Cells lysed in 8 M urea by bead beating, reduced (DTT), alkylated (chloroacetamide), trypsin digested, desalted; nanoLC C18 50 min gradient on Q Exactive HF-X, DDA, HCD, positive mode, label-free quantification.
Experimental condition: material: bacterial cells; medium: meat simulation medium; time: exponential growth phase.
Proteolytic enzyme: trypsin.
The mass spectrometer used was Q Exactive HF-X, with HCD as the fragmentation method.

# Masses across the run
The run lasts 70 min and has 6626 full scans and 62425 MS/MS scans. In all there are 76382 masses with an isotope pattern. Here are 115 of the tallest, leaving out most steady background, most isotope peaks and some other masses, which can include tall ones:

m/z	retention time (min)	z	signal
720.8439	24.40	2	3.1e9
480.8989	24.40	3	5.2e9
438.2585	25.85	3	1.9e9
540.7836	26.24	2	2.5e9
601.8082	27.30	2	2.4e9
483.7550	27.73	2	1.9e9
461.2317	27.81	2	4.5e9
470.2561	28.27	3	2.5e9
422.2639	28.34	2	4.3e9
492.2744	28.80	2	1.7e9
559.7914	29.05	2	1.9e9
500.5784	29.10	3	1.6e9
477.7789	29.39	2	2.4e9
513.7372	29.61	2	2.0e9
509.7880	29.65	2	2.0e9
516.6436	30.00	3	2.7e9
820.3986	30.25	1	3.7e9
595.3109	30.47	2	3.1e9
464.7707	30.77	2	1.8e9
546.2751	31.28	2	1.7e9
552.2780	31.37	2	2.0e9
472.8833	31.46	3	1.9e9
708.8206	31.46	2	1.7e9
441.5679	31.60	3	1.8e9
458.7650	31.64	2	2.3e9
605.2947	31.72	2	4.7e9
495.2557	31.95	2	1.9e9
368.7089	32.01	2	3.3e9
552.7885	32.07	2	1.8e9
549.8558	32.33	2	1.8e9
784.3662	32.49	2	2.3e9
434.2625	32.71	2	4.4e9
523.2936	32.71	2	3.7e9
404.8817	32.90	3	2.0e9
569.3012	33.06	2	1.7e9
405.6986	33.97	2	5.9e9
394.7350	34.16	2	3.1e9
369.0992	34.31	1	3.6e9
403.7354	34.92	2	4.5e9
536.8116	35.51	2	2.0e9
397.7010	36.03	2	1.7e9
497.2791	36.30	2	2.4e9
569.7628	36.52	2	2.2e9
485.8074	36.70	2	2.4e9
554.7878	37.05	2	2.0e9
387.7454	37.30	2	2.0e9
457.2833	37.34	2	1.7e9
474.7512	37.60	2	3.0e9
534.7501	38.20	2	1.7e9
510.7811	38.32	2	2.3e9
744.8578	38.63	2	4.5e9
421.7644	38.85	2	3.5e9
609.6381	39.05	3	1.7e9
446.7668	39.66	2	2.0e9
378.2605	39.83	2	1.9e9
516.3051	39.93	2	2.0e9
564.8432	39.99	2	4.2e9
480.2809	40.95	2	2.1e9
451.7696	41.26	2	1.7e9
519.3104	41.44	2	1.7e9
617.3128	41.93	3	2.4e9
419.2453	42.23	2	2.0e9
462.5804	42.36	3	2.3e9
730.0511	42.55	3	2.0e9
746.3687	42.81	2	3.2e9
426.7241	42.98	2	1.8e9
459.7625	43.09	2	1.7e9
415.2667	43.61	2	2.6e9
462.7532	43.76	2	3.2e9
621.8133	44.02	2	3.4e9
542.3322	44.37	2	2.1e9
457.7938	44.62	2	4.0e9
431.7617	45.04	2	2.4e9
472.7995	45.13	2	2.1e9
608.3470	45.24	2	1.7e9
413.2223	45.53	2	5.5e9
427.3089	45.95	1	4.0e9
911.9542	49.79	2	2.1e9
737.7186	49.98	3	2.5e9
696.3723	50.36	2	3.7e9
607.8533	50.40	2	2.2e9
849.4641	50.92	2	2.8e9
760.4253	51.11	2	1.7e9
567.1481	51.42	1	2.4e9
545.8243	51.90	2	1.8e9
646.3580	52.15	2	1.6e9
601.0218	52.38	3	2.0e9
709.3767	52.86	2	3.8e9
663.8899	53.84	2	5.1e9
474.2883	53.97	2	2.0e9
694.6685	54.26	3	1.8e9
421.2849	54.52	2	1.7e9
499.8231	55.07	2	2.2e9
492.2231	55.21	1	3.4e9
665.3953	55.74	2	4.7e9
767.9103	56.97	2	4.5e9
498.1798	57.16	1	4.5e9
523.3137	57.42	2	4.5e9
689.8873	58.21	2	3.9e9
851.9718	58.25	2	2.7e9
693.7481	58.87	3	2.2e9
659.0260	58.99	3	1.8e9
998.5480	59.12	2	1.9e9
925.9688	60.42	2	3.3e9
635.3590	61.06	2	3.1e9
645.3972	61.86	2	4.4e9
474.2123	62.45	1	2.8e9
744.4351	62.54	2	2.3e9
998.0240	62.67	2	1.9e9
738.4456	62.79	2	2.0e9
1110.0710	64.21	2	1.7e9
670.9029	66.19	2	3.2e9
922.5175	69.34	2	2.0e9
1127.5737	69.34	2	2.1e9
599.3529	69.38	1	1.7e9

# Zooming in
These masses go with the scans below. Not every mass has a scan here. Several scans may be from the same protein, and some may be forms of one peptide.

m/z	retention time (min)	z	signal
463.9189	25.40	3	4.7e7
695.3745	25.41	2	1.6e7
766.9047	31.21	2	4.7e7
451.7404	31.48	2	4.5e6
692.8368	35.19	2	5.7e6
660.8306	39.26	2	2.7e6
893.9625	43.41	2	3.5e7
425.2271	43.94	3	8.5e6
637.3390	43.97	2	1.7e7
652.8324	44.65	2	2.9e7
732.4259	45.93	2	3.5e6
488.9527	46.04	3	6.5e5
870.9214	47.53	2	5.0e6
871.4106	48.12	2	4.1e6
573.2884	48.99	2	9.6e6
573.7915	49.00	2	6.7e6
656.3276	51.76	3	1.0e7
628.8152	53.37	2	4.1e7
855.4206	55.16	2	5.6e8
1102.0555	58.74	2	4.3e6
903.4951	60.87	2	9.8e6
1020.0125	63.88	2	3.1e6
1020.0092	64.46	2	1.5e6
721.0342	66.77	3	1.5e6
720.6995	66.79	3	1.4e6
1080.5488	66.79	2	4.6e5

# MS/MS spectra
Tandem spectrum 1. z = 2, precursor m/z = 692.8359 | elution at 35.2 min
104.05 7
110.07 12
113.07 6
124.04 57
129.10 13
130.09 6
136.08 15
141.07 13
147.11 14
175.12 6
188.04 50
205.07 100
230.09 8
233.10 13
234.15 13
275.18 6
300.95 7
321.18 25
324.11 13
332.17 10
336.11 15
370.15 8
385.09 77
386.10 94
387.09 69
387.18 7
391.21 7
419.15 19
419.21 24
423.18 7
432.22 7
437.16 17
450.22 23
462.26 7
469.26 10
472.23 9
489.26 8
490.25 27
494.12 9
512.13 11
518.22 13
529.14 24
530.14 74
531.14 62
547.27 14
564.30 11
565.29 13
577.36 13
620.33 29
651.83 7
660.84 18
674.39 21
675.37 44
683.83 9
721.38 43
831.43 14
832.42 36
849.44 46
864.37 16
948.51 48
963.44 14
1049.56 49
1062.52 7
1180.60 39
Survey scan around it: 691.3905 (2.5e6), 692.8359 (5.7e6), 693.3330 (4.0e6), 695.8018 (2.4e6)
Assignments: 104.05 [imm. M]; 129.10 [y1-H2O]; 130.09 [y1-NH3]; 141.07 [b2-CH4SO]; 147.11 [y1]; 205.07 [b2]; 234.15 [y2]; 321.18 [y3]; 332.17 [internal MTV]; 336.11 [b3]; 419.15 [b4-H2O]; 432.22 [y4-H2O]; 437.16 [b4]; 450.22 [y4]; 472.23 [b5-CH4SO]; 518.22 [b5-H2O]; 620.33 [y6]; 660.84 [precursor-CH4SO²⁺]; 683.83 [precursor-H2O²⁺]; 721.38 [y7]; 831.43 [y8-H2O]; 832.42 [y8-NH3]; 849.44 [y8]; 948.51 [y9]; 1049.56 [y10]; 1180.60 [y11]
Call: GM[Oxidation]MTVQTGIESSK
Reliability: very strong

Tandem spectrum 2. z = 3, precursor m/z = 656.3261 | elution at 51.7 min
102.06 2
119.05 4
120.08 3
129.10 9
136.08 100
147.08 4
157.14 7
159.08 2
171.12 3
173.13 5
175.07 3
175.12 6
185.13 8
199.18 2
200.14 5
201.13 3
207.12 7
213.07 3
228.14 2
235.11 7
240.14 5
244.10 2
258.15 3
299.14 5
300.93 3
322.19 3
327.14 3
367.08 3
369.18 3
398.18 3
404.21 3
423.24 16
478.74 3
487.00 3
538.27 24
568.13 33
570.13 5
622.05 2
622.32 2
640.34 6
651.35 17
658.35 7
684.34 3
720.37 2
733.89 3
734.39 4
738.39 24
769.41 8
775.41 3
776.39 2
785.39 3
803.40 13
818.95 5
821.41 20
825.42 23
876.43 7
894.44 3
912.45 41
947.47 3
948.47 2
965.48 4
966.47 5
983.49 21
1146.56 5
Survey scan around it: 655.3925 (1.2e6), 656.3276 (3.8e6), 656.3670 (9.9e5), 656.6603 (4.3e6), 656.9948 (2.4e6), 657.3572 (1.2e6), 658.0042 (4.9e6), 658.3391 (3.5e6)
Assignments: 102.06 [a1]; 120.08 [imm. F]; 136.08 [imm. Y]; 147.08 [internal SS-CO]; 157.14 [internal LA-CO]; 159.08 [internal AS]; 173.13 [internal SL-CO]; 175.07 [internal SS]; 175.12 [y1]; 185.13 [internal LA]; 201.13 [internal SL]; 207.12 [internal AY-CO]; 235.11 [internal AY]; 240.14 [b2-H2O]; 258.15 [b2]; 299.14 [internal YY-CO]; 322.19 [y2]; 327.14 [internal YY]; 369.18 [b3-H2O]; 398.18 [internal AYY]; 404.21 [y7-H2O²⁺]; 423.24 [y3]; 538.27 [y4]; 640.34 [b6-H2O]; 651.35 [y5]; 658.35 [b6]; 720.37 [y6-H2O]; 738.39 [y6]; 803.40 [b7-H2O]; 821.41 [b7]; 825.42 [y7]; 894.44 [y8-H2O]; 912.45 [y8]; 965.48 [y9-H2O]; 966.47 [b8-H2O]; 983.49 [y9]; 1146.56 [y10]
Call: EKESLAYYASSSLDTFR
Reliability: very strong

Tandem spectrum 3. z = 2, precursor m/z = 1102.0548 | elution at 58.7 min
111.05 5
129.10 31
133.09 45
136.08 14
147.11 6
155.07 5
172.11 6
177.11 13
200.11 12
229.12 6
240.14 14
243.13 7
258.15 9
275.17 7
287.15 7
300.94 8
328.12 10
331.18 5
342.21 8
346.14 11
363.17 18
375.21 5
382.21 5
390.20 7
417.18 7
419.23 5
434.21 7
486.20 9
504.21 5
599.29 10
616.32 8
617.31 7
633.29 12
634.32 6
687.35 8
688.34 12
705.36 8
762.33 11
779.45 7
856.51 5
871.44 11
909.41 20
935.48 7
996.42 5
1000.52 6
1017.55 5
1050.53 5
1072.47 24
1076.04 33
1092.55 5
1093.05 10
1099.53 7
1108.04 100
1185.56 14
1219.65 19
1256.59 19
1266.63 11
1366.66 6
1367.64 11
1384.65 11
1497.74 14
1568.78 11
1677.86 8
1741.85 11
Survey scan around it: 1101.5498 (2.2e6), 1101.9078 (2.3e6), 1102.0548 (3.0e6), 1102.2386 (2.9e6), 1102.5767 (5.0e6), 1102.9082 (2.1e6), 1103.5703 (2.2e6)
Assignments: 129.10 [y1-H2O]; 136.08 [imm. Y]; 147.11 [y1]; 172.11 [a2]; 200.11 [b2]; 258.15 [y2-NH3]; 275.17 [y2]; 346.14 [b3-NH3]; 363.17 [b3]; 390.20 [y3]; 434.21 [b4]; 504.21 [b5-NH3]; 633.29 [y5]; 634.32 [b6]; 687.35 [b7-H2O]; 688.34 [b7-NH3]; 705.36 [b7]; 762.33 [y6]; 909.41 [y7]; 1000.52 [b10-NH3]; 1017.55 [b10]; 1072.47 [y8]; 1092.55 [precursor-H2O²⁺]; 1093.05 [precursor-H2O²⁺ 13C]; 1185.56 [y9]; 1256.59 [y10]; 1367.64 [y11-NH3]; 1384.65 [y11]; 1497.74 [y12]; 1568.78 [y13]
Call: QAYASLALQALYFENEDQK via the M+1 peak
Reliability: very strong

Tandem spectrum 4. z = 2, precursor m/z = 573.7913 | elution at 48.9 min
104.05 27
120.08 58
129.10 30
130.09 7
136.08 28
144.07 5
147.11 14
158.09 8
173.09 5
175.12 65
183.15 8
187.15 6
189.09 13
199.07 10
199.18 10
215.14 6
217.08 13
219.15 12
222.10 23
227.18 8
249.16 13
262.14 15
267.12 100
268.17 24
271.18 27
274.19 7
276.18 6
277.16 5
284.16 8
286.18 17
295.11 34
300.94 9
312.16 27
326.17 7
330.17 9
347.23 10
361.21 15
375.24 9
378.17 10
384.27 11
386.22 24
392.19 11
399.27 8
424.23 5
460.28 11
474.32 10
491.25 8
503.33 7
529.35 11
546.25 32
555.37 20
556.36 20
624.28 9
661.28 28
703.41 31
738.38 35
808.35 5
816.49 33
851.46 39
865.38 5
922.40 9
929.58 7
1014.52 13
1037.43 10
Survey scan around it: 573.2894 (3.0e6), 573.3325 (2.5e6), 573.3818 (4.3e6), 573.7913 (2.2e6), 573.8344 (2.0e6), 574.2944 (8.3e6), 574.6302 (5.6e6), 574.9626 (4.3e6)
Assignments: 104.05 [imm. M]; 129.10 [y1-H2O]; 130.09 [y1-NH3]; 136.08 [imm. Y]; 147.11 [y1]; 262.14 [y2]; 267.12 [a2]; 295.11 [b2]; 361.21 [y3]; 378.17 [internal YDV]; 392.19 [internal IYD]; 460.28 [y4]; 491.25 [internal IYDV]; 738.38 [y6]; 851.46 [y7]; 1014.52 [y8]
Call: MYIYDVVDK via the M+1 peak
Reliability: very strong

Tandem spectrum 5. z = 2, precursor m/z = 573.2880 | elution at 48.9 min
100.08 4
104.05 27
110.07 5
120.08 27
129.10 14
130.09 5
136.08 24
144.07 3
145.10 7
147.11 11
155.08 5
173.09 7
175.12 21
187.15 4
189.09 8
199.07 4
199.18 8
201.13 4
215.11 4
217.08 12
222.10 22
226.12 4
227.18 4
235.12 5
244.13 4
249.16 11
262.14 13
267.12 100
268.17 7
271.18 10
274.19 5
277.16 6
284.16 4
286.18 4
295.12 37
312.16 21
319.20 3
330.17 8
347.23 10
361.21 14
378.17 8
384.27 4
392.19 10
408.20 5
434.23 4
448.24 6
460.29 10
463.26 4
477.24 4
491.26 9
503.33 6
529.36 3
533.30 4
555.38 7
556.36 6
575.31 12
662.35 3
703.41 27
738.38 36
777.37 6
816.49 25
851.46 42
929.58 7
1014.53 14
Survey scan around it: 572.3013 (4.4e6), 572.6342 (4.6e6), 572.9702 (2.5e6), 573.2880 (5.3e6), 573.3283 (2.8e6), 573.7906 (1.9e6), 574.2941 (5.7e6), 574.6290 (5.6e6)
Assignments: 104.05 [imm. M]; 129.10 [y1-H2O]; 130.09 [y1-NH3]; 136.08 [imm. Y]; 147.11 [y1]; 215.11 [internal DV]; 244.13 [y2-H2O]; 249.16 [internal YI-CO]; 262.14 [y2]; 267.12 [a2]; 277.16 [internal YI]; 295.12 [b2]; 361.21 [y3]; 378.17 [internal YDV]; 392.19 [internal IYD]; 408.20 [b3]; 460.29 [y4]; 477.24 [internal YDVV]; 491.26 [internal IYDV]; 575.31 [y5]; 738.38 [y6]; 851.46 [y7]; 1014.53 [y8]
Call: MYIYDVVDK
Reliability: very strong
Looks chimeric with: ATAPHVTLFDEVDATK [z=3] - 173.09 [b2]; 319.20 [y3]; 434.23 [y4]; 533.30 [y5]; 662.35 [y6]; 777.37 [y7]

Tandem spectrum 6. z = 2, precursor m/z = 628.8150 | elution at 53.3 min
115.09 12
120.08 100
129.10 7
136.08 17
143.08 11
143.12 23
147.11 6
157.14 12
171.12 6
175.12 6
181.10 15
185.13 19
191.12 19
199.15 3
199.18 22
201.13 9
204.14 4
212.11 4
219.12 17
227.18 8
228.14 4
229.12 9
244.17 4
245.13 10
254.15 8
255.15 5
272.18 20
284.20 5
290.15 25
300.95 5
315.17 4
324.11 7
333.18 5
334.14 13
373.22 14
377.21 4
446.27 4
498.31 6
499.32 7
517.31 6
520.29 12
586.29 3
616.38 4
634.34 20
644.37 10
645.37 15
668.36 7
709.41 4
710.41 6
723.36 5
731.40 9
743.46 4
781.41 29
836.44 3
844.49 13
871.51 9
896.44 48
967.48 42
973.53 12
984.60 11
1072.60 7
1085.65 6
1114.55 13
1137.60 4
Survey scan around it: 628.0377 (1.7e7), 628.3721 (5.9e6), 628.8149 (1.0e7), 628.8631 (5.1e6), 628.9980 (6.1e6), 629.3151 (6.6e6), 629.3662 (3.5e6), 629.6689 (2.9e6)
Assignments: 115.09 [a2]; 120.08 [imm. F]; 143.08 [b2]; 175.12 [y1]; 191.12 [internal AF-CO]; 219.12 [internal AF]; 255.15 [y2-NH3]; 272.18 [y2]; 290.15 [b3]; 334.14 [internal FAD]; 373.22 [y3]; 520.29 [y4]; 634.34 [y5]; 781.41 [y6]; 896.44 [y7]; 967.48 [y8]; 1114.55 [y9]
Call: AAFADFNFTPR
Reliability: very strong
Looks chimeric with: LAVELDVAIEGK [z=2] - 147.11 [y1]; 185.13 [b2]; 204.14 [y2]; 284.20 [b3]; 446.27 [y4]; 517.31 [y5]; 616.38 [y6]; 731.40 [y7]; 844.49 [y8]; 973.53 [y9]; 1072.60 [y10]

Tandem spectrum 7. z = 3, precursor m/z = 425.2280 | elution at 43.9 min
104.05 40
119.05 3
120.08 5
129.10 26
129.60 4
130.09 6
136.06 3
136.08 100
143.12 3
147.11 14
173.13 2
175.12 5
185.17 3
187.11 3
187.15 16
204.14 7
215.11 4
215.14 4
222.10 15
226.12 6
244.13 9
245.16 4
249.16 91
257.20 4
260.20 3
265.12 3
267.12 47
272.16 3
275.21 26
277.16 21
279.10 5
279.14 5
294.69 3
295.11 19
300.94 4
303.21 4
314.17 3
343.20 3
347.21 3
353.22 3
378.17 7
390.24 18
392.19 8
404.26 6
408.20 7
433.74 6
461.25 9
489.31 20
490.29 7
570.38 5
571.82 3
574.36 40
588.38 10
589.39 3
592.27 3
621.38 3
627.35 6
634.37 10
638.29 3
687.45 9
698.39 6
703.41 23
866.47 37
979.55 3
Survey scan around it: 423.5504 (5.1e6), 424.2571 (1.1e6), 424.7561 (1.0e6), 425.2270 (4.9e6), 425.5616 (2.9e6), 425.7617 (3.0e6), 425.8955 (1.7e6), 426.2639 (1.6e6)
Relative to scan 5, the neutral mass is about 128.10 Da heavier. Recurring here: scan 5's b2, b3 and y1. Shifted by that mass: scan 5's y2 to 390.24 (y3 here), y3 to 489.31 (y4 here), y4 to 588.38 (y5 here), y5 to 703.41 (y6 here), y6 to 866.47 (y7 here).
Assignments: 104.05 [imm. M]; 129.10 [y1-H2O]; 129.60 [y2-NH3²⁺]; 130.09 [y1-NH3]; 136.08 [imm. Y]; 147.11 [y1]; 187.11 [y3-NH3²⁺]; 215.11 [internal DV]; 244.13 [internal DK]; 245.16 [y4²⁺]; 249.16 [internal YI-CO]; 257.20 [y2-H2O]; 267.12 [a2]; 275.21 [y2]; 277.16 [internal YI]; 279.10 [internal YD]; 294.69 [y5²⁺]; 295.11 [b2]; 314.17 [internal DVV]; 343.20 [y6-H2O²⁺]; 378.17 [internal YDV]; 390.24 [y3]; 392.19 [internal IYD]; 408.20 [b3]; 433.74 [y7²⁺]; 489.31 [y4]; 490.29 [y8²⁺]; 571.82 [y9²⁺]; 588.38 [y5]; 703.41 [y6]; 866.47 [y7]; 979.55 [y8]
Call: MYIYDVVDKK
Reliability: very strong
Looks chimeric with: LRIEDALNATR [z=3] - 175.12 [y1]; 347.21 [y3]; 461.25 [y4]; 627.35 [b5]; 698.39 [b6]

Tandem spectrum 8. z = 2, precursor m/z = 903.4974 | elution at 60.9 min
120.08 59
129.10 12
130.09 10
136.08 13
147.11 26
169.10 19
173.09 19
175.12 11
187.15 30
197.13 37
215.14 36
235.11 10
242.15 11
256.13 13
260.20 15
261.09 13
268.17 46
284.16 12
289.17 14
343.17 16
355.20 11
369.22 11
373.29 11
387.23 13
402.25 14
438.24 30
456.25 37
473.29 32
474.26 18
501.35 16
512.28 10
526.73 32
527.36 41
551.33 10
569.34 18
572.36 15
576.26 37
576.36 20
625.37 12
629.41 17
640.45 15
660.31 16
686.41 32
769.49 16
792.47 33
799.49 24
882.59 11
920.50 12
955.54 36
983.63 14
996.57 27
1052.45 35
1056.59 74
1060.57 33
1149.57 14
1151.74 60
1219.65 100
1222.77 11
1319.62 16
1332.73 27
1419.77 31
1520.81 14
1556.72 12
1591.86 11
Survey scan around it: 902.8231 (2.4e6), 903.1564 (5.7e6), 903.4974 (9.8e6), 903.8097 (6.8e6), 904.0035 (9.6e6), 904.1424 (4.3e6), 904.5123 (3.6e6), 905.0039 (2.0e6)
Assignments: 129.10 [y1-H2O]; 130.09 [y1-NH3]; 136.08 [imm. Y]; 147.11 [y1]; 173.09 [internal TA]; 187.15 [a2]; 197.13 [b2-H2O]; 215.14 [b2]; 242.15 [internal QL]; 260.20 [y2]; 268.17 [b3-H2O]; 369.22 [b4-H2O]; 373.29 [y3]; 387.23 [b4]; 456.25 [b5-H2O]; 474.26 [b5]; 501.35 [y4]; 569.34 [b6-H2O]; 629.41 [y5]; 792.47 [y6]; 955.54 [y7]; 1056.59 [y8]; 1219.65 [y9]; 1332.73 [y10]; 1419.77 [y11]; 1520.81 [y12]; 1591.86 [y13]
Call: ITATSLYTYYQQLIK
Reliability: very strong

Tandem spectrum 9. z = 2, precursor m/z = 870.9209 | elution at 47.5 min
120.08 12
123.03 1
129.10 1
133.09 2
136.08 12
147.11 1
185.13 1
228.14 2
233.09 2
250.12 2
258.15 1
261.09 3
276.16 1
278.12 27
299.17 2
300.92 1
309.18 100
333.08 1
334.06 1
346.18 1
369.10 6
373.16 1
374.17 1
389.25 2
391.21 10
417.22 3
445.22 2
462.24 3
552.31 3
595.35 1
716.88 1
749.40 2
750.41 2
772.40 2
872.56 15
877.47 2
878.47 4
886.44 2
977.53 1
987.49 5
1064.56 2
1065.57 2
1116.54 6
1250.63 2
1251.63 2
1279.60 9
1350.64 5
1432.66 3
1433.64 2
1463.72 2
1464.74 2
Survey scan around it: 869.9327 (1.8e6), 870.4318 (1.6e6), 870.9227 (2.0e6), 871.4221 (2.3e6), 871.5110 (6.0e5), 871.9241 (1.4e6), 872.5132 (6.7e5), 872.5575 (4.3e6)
Assignments: 129.10 [y1-H2O]; 136.08 [imm. Y]; 147.11 [y1]; 250.12 [a2]; 258.15 [y2-H2O]; 261.09 [b2-NH3]; 276.16 [y2]; 278.12 [b2]; 299.17 [internal NLA]; 389.25 [y3]; 391.21 [b3]; 445.22 [b4-NH3]; 462.24 [b4]; 552.31 [y4]; 772.40 [y6]; 886.44 [y7]; 987.49 [y8]; 1116.54 [y9]; 1279.60 [y10]; 1350.64 [y11]; 1463.72 [y12]
Call: YNLAYETNGYYLEK
Reliability: very strong

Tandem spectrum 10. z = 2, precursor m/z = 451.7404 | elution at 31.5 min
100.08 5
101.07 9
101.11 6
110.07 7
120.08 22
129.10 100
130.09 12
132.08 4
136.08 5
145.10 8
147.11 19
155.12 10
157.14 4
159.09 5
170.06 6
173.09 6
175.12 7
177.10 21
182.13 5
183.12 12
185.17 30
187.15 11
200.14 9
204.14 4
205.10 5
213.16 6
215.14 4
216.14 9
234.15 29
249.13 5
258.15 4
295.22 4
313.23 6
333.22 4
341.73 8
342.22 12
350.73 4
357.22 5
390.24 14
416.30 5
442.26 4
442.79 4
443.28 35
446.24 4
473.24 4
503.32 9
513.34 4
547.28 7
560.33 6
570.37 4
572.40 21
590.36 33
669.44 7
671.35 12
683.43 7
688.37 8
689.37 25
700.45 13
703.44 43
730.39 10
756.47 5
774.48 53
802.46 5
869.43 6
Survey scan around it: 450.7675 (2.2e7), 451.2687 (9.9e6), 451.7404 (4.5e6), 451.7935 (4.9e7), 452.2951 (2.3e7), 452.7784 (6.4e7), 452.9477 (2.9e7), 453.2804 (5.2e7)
Assignments: 130.09 [y1-NH3]; 136.08 [imm. Y]; 145.10 [a2]; 147.11 [y1]; 173.09 [b2]; 473.24 [y3]; 730.39 [y6]
Call: ATGSIYYK
Reliability: strong

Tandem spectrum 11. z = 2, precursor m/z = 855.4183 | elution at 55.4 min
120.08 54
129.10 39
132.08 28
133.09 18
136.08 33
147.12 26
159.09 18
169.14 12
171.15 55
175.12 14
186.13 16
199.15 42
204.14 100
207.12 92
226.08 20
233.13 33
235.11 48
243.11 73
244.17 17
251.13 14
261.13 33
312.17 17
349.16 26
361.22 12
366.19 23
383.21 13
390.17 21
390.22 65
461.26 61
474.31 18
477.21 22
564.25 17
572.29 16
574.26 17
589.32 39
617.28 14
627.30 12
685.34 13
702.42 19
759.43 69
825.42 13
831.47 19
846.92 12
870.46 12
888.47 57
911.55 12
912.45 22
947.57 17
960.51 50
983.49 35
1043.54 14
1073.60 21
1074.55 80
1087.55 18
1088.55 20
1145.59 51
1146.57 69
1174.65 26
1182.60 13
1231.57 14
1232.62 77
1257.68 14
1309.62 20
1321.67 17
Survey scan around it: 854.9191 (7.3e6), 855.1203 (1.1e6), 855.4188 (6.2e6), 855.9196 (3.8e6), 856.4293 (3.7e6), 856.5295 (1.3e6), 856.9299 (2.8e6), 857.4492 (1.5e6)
Assignments: 120.08 [imm. F]; 129.10 [y1-H2O]; 147.12 [y1]; 159.09 [imm. W]; 186.13 [y2-H2O]; 204.14 [y2]; 207.12 [a2]; 235.11 [b2]; 243.11 [internal NQ]; 349.16 [b3]; 390.22 [y3]; 461.26 [y4]; 477.21 [b4]; 564.25 [b5]; 572.29 [y5-NH3]; 589.32 [y5]; 617.28 [b6-H2O]; 759.43 [y7]; 870.46 [y8-H2O]; 888.47 [y8]; 1074.55 [y9]; 1145.59 [y10]; 1232.62 [y11]
Call: SFNQSAWEGLQAWGK via the M+1 peak
Reliability: strong
Looks chimeric with: M[Oxidation]LEM[Oxidation]TIEELDLSVR [z=2] - 175.12 [y1]; 261.13 [b2]; 361.22 [y3]; 390.17 [b3]; 474.31 [y4]; 702.42 [y6]; 831.47 [y7]; 960.51 [y8]; 1073.60 [y9]; 1174.65 [y10]

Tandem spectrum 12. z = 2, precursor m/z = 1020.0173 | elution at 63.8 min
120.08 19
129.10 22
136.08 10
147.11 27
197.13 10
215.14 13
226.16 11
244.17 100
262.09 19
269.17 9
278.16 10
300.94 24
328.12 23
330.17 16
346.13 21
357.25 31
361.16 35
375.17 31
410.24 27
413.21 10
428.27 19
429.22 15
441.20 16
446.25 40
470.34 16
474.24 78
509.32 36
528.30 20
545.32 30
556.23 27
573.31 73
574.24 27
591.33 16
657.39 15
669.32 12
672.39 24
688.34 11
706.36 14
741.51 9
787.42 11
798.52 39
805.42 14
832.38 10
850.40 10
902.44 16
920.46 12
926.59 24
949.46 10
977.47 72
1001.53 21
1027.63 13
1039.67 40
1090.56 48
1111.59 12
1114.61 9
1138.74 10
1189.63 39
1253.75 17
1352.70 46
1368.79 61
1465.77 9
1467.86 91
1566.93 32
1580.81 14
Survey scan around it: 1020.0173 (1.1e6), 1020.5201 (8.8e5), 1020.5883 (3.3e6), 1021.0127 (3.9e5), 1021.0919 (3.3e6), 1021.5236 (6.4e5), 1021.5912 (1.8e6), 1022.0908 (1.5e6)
Assignments: 129.10 [y1-H2O]; 136.08 [imm. Y]; 147.11 [y1]; 278.16 [y2]; 328.12 [b3-H2O]; 330.17 [internal DTI]; 346.13 [b3]; 441.20 [b4-H2O]; 556.23 [b5-H2O]; 573.31 [y5-H2O]; 574.24 [b5]; 591.33 [y5]; 669.32 [b6-H2O]; 688.34 [y6-H2O]; 706.36 [y6]; 787.42 [y7-H2O]; 805.42 [y7]; 832.38 [b7-H2O]; 850.40 [b7]; 902.44 [y8-H2O]; 920.46 [y8]; 949.46 [b8]; 977.47 [y9]; 1090.56 [y10]; 1189.63 [y11]; 1352.70 [y12]; 1465.77 [y13]; 1580.81 [y14]
Call: EDTIDIYVLGDVDALEMK
Reliability: very strong

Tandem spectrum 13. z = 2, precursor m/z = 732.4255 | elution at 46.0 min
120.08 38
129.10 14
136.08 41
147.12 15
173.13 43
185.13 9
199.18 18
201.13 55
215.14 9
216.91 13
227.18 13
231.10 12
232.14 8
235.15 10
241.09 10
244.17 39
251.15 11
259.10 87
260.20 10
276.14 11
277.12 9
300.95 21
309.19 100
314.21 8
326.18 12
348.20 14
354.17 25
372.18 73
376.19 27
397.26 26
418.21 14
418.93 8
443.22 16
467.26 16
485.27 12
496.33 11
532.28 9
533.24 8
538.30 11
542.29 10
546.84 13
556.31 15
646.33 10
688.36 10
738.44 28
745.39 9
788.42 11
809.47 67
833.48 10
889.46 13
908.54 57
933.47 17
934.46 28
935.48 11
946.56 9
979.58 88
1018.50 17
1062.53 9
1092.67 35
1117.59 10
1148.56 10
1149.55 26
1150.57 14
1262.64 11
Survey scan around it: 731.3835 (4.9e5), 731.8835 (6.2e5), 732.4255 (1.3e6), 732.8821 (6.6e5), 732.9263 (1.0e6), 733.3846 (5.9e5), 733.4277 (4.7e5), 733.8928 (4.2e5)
Assignments: 129.10 [y1-H2O]; 147.12 [y1]; 231.10 [a2]; 241.09 [b2-H2O]; 259.10 [b2]; 260.20 [y2]; 354.17 [b3-H2O]; 372.18 [b3]; 397.26 [y3]; 467.26 [b4-H2O]; 485.27 [b4]; 496.33 [y4]; 538.30 [b5-H2O]; 546.84 [y10²⁺]; 556.31 [b5]; 738.44 [y6]; 809.47 [y7]; 908.54 [y8]; 979.58 [y9]; 1092.67 [y10]
Call: EEIIAVANQVHLK
Reliability: very strong
Looks chimeric with: TVLSQGMVLDGEGR [z=2] - 201.13 [b2]; 232.14 [y2]; 314.21 [b3]; 418.21 [y4]; 533.24 [y5]; 646.33 [y6]; 745.39 [y7]; 1148.56 [y11]

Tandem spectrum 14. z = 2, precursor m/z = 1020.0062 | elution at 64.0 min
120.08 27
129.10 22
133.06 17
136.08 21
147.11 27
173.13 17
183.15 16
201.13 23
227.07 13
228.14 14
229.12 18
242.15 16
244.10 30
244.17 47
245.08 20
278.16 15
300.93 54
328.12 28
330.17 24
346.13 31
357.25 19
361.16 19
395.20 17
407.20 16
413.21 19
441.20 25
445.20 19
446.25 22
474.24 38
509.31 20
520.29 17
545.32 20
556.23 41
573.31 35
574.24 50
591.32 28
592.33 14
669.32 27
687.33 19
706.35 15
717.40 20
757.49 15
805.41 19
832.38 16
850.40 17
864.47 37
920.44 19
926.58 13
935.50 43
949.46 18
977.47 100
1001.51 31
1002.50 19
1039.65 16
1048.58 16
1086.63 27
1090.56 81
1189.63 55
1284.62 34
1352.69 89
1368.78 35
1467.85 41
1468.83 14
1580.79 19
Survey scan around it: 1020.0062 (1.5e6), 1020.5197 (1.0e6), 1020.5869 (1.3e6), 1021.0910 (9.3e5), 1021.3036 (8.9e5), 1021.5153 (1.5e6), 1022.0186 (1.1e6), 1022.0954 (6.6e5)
The same precursor as scan 12 and at about the same time. Recurring here: that scan's y6, y7, y8, y9, y10, y11, y12 and y14.
Assignments: 129.10 [y1-H2O]; 136.08 [imm. Y]; 147.11 [y1]; 201.13 [internal ID-CO]; 227.07 [b2-H2O]; 229.12 [internal ID]; 245.08 [b2]; 278.16 [y2]; 328.12 [b3-H2O]; 330.17 [internal DTI]; 346.13 [b3]; 407.20 [y3]; 441.20 [b4-H2O]; 445.20 [internal DTID]; 520.29 [y4]; 556.23 [b5-H2O]; 573.31 [y5-H2O]; 574.24 [b5]; 591.32 [y5]; 669.32 [b6-H2O]; 687.33 [b6]; 706.35 [y6]; 805.41 [y7]; 832.38 [b7-H2O]; 850.40 [b7]; 920.44 [y8]; 949.46 [b8]; 977.47 [y9]; 1090.56 [y10]; 1189.63 [y11]; 1352.69 [y12]; 1580.79 [y14]
Call: EDTIDIYVLGDVDALEMK
Reliability: strong

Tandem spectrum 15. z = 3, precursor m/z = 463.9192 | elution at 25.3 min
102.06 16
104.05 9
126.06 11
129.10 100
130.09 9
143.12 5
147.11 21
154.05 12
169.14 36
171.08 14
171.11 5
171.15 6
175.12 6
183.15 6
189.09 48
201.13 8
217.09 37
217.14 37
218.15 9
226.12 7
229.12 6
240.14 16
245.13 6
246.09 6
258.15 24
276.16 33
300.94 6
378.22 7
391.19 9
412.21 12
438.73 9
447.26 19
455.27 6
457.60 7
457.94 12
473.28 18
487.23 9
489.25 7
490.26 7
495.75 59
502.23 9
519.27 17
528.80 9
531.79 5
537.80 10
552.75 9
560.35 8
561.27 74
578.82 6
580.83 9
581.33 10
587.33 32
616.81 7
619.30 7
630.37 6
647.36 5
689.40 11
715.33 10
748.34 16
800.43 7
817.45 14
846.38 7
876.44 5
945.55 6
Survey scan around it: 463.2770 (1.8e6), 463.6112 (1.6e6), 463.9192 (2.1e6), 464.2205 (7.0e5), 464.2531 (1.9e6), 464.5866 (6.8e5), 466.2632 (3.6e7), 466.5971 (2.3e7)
Assignments: 102.06 [imm. E]; 129.10 [y1-H2O]; 130.09 [y1-NH3]; 147.11 [y1]; 189.09 [a2]; 201.13 [y2-NH3]; 217.09 [b2]; 218.15 [y2]; 447.26 [y4]; 473.28 [y8²⁺]; 528.80 [y9-H2O²⁺]; 537.80 [y9²⁺]; 560.35 [y5]; 578.82 [y10-NH3²⁺]; 587.33 [y10²⁺]; 689.40 [y6]; 800.43 [y7-NH3]; 817.45 [y7]; 945.55 [y8]
Call: SEVEKQEITQAK
Reliability: very strong

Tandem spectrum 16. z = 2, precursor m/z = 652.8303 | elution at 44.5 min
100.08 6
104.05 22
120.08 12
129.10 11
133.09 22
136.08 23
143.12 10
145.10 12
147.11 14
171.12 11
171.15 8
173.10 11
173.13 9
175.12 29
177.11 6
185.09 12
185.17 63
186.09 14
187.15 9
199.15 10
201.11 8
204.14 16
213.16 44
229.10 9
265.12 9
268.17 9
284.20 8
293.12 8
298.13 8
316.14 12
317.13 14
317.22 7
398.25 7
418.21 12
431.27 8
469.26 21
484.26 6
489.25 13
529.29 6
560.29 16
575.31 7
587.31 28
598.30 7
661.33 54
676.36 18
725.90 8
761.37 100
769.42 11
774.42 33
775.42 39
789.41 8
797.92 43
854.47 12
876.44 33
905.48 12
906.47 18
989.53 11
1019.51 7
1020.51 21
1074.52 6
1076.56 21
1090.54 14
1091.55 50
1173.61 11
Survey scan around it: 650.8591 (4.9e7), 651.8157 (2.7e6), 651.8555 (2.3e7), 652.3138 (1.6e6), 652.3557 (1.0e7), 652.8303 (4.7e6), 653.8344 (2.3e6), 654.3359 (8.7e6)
Assignments: 104.05 [imm. M]; 129.10 [y1-H2O]; 147.11 [y1]; 201.11 [a2]; 229.10 [b2]; 298.13 [b3-H2O]; 316.14 [b3]; 587.31 [y11²⁺]; 876.44 [y8]; 989.53 [y9]; 1076.56 [y10]; 1173.61 [y11]
Call: MPSIGTAEELEK
Reliability: strong
Looks chimeric with: LVANMITAAGADR [z=2] - 175.12 [y1]; 213.16 [b2]; 284.20 [b3]; 398.25 [b4]; 418.21 [y4]; 489.25 [y5]; 529.29 [b5]; 560.29 [y6]; 661.33 [y7]; 774.42 [y8]; 1019.51 [y10]; 1090.54 [y11]

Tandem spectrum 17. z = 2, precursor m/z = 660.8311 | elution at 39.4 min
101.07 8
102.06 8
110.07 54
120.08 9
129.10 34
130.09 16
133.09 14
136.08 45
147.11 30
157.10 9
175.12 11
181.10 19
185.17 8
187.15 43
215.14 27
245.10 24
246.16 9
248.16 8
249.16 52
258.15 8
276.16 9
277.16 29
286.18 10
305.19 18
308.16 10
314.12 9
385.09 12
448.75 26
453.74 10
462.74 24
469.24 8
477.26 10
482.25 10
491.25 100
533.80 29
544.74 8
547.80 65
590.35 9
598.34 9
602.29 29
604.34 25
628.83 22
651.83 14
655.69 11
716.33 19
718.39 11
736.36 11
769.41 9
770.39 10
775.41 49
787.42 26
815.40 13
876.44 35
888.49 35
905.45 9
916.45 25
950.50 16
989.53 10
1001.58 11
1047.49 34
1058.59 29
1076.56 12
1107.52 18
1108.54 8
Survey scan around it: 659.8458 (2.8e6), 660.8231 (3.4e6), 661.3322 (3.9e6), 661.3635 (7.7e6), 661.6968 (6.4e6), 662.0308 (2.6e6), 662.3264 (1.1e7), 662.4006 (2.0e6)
Relative to scan 16, the neutral mass is about 16.00 Da heavier. The peaks in common include scan 16's y1, y8, y9 and y10. Moved by the same mass: scan 16's b2 to 245.10.
Assignments: 102.06 [imm. E]; 129.10 [y1-H2O]; 130.09 [y1-NH3]; 147.11 [y1]; 181.10 [b2-CH4SO]; 245.10 [b2]; 258.15 [y2-H2O]; 276.16 [y2]; 314.12 [b3-H2O]; 628.83 [precursor-CH4SO²⁺]; 651.83 [precursor-H2O²⁺]; 876.44 [y8]; 989.53 [y9]; 1076.56 [y10]
Call: M[Oxidation]PSIGTAEELEK
Reliability: strong
Looks chimeric with: SPFRPTTHGLILNNEGTK [z=3] - 248.16 [y2]; 305.19 [y3]; 775.41 [y7]; 787.42 [b7]; 888.49 [y8]; 1001.58 [y9]; 1058.59 [y10]

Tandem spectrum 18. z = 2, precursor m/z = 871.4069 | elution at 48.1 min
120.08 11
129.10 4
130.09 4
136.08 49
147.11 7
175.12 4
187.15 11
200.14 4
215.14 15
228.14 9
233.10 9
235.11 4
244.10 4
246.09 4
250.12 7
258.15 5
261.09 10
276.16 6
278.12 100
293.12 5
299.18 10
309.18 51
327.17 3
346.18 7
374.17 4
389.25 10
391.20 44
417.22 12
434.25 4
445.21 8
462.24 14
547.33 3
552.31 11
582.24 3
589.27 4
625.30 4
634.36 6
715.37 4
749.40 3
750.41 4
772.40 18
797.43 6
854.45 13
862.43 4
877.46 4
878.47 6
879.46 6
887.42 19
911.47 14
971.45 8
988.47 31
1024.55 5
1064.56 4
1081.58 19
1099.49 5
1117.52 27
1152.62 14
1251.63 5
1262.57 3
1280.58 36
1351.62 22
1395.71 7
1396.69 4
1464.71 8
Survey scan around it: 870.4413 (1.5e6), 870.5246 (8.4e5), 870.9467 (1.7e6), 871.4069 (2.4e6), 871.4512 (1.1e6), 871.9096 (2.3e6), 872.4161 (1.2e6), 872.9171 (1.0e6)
Relative to scan 9, this peptide measures about 0.97 Da heavier. Shared peaks include that scan's b2, b3, b4, y1, y2, y3, y4 and y6. Shifted by that mass: that scan's y7 to 887.42, y8 to 988.47, y9 to 1117.52, y10 to 1280.58, y11 to 1351.62.
Assignments: 129.10 [y1-H2O]; 130.09 [y1-NH3]; 136.08 [imm. Y]; 147.11 [y1]; 200.14 [internal NL-CO]; 228.14 [internal NL]; 235.11 [internal AY]; 250.12 [a2]; 258.15 [y2-H2O]; 261.09 [b2-NH3]; 276.16 [y2]; 278.12 [b2]; 293.12 [internal YE]; 299.18 [internal NLA]; 374.17 [b3-NH3]; 389.25 [y3]; 391.20 [b3]; 434.25 [a4]; 445.21 [b4-NH3]; 462.24 [b4]; 552.31 [y4]; 715.37 [y5]; 772.40 [y6]; 887.42 [y7]; 971.45 [y8-NH3]; 988.47 [y8]; 1117.52 [y9]; 1262.57 [y10-H2O]; 1280.58 [y10]; 1351.62 [y11]; 1464.71 [y12]
Call: YNLAYETN[Deamidated]GYYLEK
Reliability: strong

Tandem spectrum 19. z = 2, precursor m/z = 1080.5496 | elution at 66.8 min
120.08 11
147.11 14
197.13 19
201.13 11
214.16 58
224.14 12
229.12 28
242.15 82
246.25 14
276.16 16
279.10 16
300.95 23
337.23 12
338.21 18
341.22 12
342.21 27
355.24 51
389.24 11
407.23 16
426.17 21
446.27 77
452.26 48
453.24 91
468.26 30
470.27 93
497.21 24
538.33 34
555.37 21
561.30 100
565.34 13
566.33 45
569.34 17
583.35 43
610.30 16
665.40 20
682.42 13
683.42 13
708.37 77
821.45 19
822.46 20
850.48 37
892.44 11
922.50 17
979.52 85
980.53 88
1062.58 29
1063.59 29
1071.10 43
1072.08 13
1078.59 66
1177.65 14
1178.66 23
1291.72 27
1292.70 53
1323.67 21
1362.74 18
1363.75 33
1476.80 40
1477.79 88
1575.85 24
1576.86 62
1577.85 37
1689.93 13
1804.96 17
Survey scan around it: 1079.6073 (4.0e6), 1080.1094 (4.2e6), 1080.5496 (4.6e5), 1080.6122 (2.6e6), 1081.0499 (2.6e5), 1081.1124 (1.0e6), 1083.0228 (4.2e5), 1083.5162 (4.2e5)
Assignments: 120.08 [imm. F]; 147.11 [y1]; 279.10 [b2]; 426.17 [b3]; 468.26 [y4]; 497.21 [b4]; 610.30 [b5]; 892.44 [y8]; 1323.67 [y12]
Call: DYFALQVFNGLFGGYPHSK
Reliability: strong

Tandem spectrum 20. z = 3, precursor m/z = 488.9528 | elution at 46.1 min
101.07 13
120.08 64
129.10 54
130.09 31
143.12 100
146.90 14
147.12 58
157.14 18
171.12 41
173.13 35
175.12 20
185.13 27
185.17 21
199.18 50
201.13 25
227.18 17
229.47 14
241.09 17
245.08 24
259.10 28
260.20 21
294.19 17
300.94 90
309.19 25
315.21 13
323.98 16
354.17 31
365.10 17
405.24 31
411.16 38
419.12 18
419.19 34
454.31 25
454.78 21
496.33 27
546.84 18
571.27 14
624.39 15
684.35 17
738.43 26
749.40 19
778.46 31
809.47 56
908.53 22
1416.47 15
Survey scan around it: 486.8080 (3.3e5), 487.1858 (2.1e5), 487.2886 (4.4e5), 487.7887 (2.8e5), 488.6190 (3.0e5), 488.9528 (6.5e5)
Assignments: 101.07 [imm. Q]; 129.10 [y1-H2O]; 130.09 [y1-NH3]; 147.12 [y1]; 241.09 [b2-H2O]; 259.10 [b2]; 260.20 [y2]; 354.17 [b3-H2O]; 405.24 [y7²⁺]; 454.78 [y8²⁺]; 496.33 [y4]; 546.84 [y10²⁺]; 624.39 [y5]; 738.43 [y6]; 809.47 [y7]
Call: EEIIAVANQVHLK via the M+1 peak
Reliability: very strong

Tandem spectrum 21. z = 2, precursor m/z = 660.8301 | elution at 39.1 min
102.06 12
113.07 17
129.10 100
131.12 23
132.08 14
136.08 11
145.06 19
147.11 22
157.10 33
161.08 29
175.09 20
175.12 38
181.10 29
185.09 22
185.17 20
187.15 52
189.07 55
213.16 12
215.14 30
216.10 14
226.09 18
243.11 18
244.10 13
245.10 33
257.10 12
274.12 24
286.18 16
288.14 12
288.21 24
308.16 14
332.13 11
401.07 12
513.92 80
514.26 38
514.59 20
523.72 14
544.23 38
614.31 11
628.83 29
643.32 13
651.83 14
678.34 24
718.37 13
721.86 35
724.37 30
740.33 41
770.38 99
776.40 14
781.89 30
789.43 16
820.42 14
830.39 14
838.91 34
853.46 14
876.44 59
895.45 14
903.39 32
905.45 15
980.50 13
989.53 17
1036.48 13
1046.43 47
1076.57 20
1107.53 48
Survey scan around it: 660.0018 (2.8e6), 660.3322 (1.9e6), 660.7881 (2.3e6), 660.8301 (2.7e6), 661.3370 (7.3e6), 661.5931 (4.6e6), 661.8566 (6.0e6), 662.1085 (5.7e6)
The same precursor as scan 17 and at about the same time. Recurring here: scan 17's b2, y1, y8, y9 and y10.
Assignments: 102.06 [imm. E]; 129.10 [y1-H2O]; 147.11 [y1]; 181.10 [b2-CH4SO]; 245.10 [b2]; 332.13 [b3]; 628.83 [precursor-CH4SO²⁺]; 651.83 [precursor-H2O²⁺]; 718.37 [y6]; 876.44 [y8]; 989.53 [y9]; 1076.57 [y10]
Call: M[Oxidation]PSIGTAEELEK
Reliability: strong
Looks chimeric with: TIAMESTDGLQR [z=2] - 175.12 [y1]; 215.14 [b2]; 776.40 [y7]; 905.45 [y8]; 1036.48 [y9]; 1107.53 [y10]

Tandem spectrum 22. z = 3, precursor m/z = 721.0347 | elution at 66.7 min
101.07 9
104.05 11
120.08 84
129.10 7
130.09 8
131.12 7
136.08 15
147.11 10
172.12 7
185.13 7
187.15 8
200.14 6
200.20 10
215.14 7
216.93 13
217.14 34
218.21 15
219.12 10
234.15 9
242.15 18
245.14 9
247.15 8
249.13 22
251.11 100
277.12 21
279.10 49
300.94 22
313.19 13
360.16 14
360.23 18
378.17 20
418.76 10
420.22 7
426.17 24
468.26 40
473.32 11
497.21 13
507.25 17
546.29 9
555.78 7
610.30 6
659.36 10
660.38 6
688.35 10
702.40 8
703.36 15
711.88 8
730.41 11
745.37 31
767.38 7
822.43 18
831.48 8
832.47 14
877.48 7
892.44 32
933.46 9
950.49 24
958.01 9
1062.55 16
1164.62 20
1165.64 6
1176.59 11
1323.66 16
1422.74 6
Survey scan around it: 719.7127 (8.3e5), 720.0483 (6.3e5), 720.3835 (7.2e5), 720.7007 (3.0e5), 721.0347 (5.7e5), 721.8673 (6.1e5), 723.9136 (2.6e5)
Assignments: 101.07 [imm. Q]; 120.08 [imm. F]; 129.10 [y1-H2O]; 130.09 [y1-NH3]; 136.08 [imm. Y]; 147.11 [y1]; 185.13 [internal AL]; 219.12 [internal FA]; 234.15 [y2]; 242.15 [internal LQ]; 247.15 [internal VF]; 251.11 [a2]; 279.10 [b2]; 313.19 [internal ALQ]; 426.17 [b3]; 468.26 [y4]; 497.21 [b4]; 610.30 [b5]; 688.35 [y6]; 703.36 [y13-NH3²⁺]; 711.88 [y13²⁺]; 745.37 [y7]; 767.38 [y14-NH3²⁺]; 892.44 [y8]; 1062.55 [y10]; 1176.59 [y11]; 1323.66 [y12]; 1422.74 [y13]
Call: DYFALQVFNGLFGGYPHSK via the M+1 peak
Reliability: very strong

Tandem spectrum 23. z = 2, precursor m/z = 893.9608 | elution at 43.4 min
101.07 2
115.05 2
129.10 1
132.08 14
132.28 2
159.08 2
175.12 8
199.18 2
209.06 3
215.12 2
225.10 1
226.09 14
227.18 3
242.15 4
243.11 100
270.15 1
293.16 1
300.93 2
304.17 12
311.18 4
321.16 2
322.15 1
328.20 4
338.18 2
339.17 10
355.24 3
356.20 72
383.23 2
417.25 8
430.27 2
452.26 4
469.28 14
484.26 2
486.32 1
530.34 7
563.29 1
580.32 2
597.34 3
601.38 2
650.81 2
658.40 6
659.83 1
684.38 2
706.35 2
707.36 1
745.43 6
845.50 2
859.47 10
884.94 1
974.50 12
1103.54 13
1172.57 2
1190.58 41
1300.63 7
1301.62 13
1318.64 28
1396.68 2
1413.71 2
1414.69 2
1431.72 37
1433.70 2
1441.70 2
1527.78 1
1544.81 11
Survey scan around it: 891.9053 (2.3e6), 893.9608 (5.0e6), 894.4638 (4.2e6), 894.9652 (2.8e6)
Assignments: 101.07 [imm. Q]; 175.12 [y1]; 199.18 [internal IL-CO]; 215.12 [a2]; 225.10 [b2-H2O]; 226.09 [b2-NH3]; 227.18 [internal IL]; 242.15 [internal QI]; 243.11 [b2]; 304.17 [y2]; 328.20 [a3]; 339.17 [b3-NH3]; 355.24 [internal QIL]; 356.20 [b3]; 417.25 [y3]; 452.26 [b4-NH3]; 469.28 [b4]; 530.34 [y4]; 580.32 [b5-NH3]; 597.34 [b5]; 601.38 [y5]; 650.81 [y12-H2O²⁺]; 658.40 [y6]; 659.83 [y12²⁺]; 684.38 [b6]; 707.36 [y13-H2O²⁺]; 745.43 [y7]; 859.47 [y8]; 974.50 [y9]; 1103.54 [y10]; 1172.57 [y11-H2O]; 1190.58 [y11]; 1300.63 [y12-H2O]; 1301.62 [y12-NH3]; 1318.64 [y12]; 1413.71 [y13-H2O]; 1414.69 [y13-NH3]; 1431.72 [y13]; 1527.78 [y14-NH3]; 1544.81 [y14]
Call: NQILQSEDNSGALIER
Reliability: very strong

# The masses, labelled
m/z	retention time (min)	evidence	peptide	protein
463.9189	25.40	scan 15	SEVEKQEITQAK	Pitrilysin family protein (A0AAW9K1V1)
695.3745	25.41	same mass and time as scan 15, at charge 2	SEVEKQEITQAK	Pitrilysin family protein (A0AAW9K1V1)
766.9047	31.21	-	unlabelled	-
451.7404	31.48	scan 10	ATGSIYYK	Pitrilysin family protein (A0AAW9K1V1)
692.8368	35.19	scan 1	GM[Oxidation]MTVQTGIESSK	Pitrilysin family protein (A0AAW9K1V1)
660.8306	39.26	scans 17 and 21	M[Oxidation]PSIGTAEELEK	Pitrilysin family protein (A0AAW9K1V1)
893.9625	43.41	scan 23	NQILQSEDNSGALIER	Pitrilysin family protein (A0AAW9K1V1)
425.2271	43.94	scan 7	MYIYDVVDKK	Pitrilysin family protein (A0AAW9K1V1)
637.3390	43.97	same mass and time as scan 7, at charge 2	MYIYDVVDKK	Pitrilysin family protein (A0AAW9K1V1)
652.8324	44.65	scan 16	MPSIGTAEELEK	Pitrilysin family protein (A0AAW9K1V1)
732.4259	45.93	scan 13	EEIIAVANQVHLK	Pitrilysin family protein (A0AAW9K1V1)
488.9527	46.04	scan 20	EEIIAVANQVHLK via the M+1 peak	Pitrilysin family protein (A0AAW9K1V1)
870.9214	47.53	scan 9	YNLAYETNGYYLEK	Pitrilysin family protein (A0AAW9K1V1)
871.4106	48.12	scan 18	YNLAYETN[Deamidated]GYYLEK	Pitrilysin family protein (A0AAW9K1V1)
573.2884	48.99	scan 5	MYIYDVVDK	Pitrilysin family protein (A0AAW9K1V1)
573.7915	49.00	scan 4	MYIYDVVDK via the M+1 peak	Pitrilysin family protein (A0AAW9K1V1)
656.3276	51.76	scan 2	EKESLAYYASSSLDTFR	Pitrilysin family protein (A0AAW9K1V1)
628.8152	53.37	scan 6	AAFADFNFTPR	Pitrilysin family protein (A0AAW9K1V1)
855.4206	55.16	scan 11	SFNQSAWEGLQAWGK via the M+1 peak	BMP family protein (A0AAW9JUP6)
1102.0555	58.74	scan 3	QAYASLALQALYFENEDQK via the M+1 peak	Pitrilysin family protein (A0AAW9K1V1)
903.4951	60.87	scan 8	ITATSLYTYYQQLIK	Pitrilysin family protein (A0AAW9K1V1)
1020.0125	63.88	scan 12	EDTIDIYVLGDVDALEMK	Pitrilysin family protein (A0AAW9K1V1)
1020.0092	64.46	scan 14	EDTIDIYVLGDVDALEMK	Pitrilysin family protein (A0AAW9K1V1)
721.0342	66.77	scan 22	DYFALQVFNGLFGGYPHSK via the M+1 peak	Pitrilysin family protein (A0AAW9K1V1)
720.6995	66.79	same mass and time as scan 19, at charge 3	DYFALQVFNGLFGGYPHSK	Pitrilysin family protein (A0AAW9K1V1)
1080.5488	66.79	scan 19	DYFALQVFNGLFGGYPHSK	Pitrilysin family protein (A0AAW9K1V1)

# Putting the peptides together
- Scans 1, 2, 3, 4, 5, 6, 7, 8, 9, 10, 12, 13, 14, 15, 16, 17, 18, 19, 20, 21, 22 and 23: 15 peptides of Pitrilysin family protein (RAK27_06505, A0AAW9K1V1). These scans cover residues 149-223, 226-233, 242-286, 293-322, 356-381 and 397-409 of its 418 residues.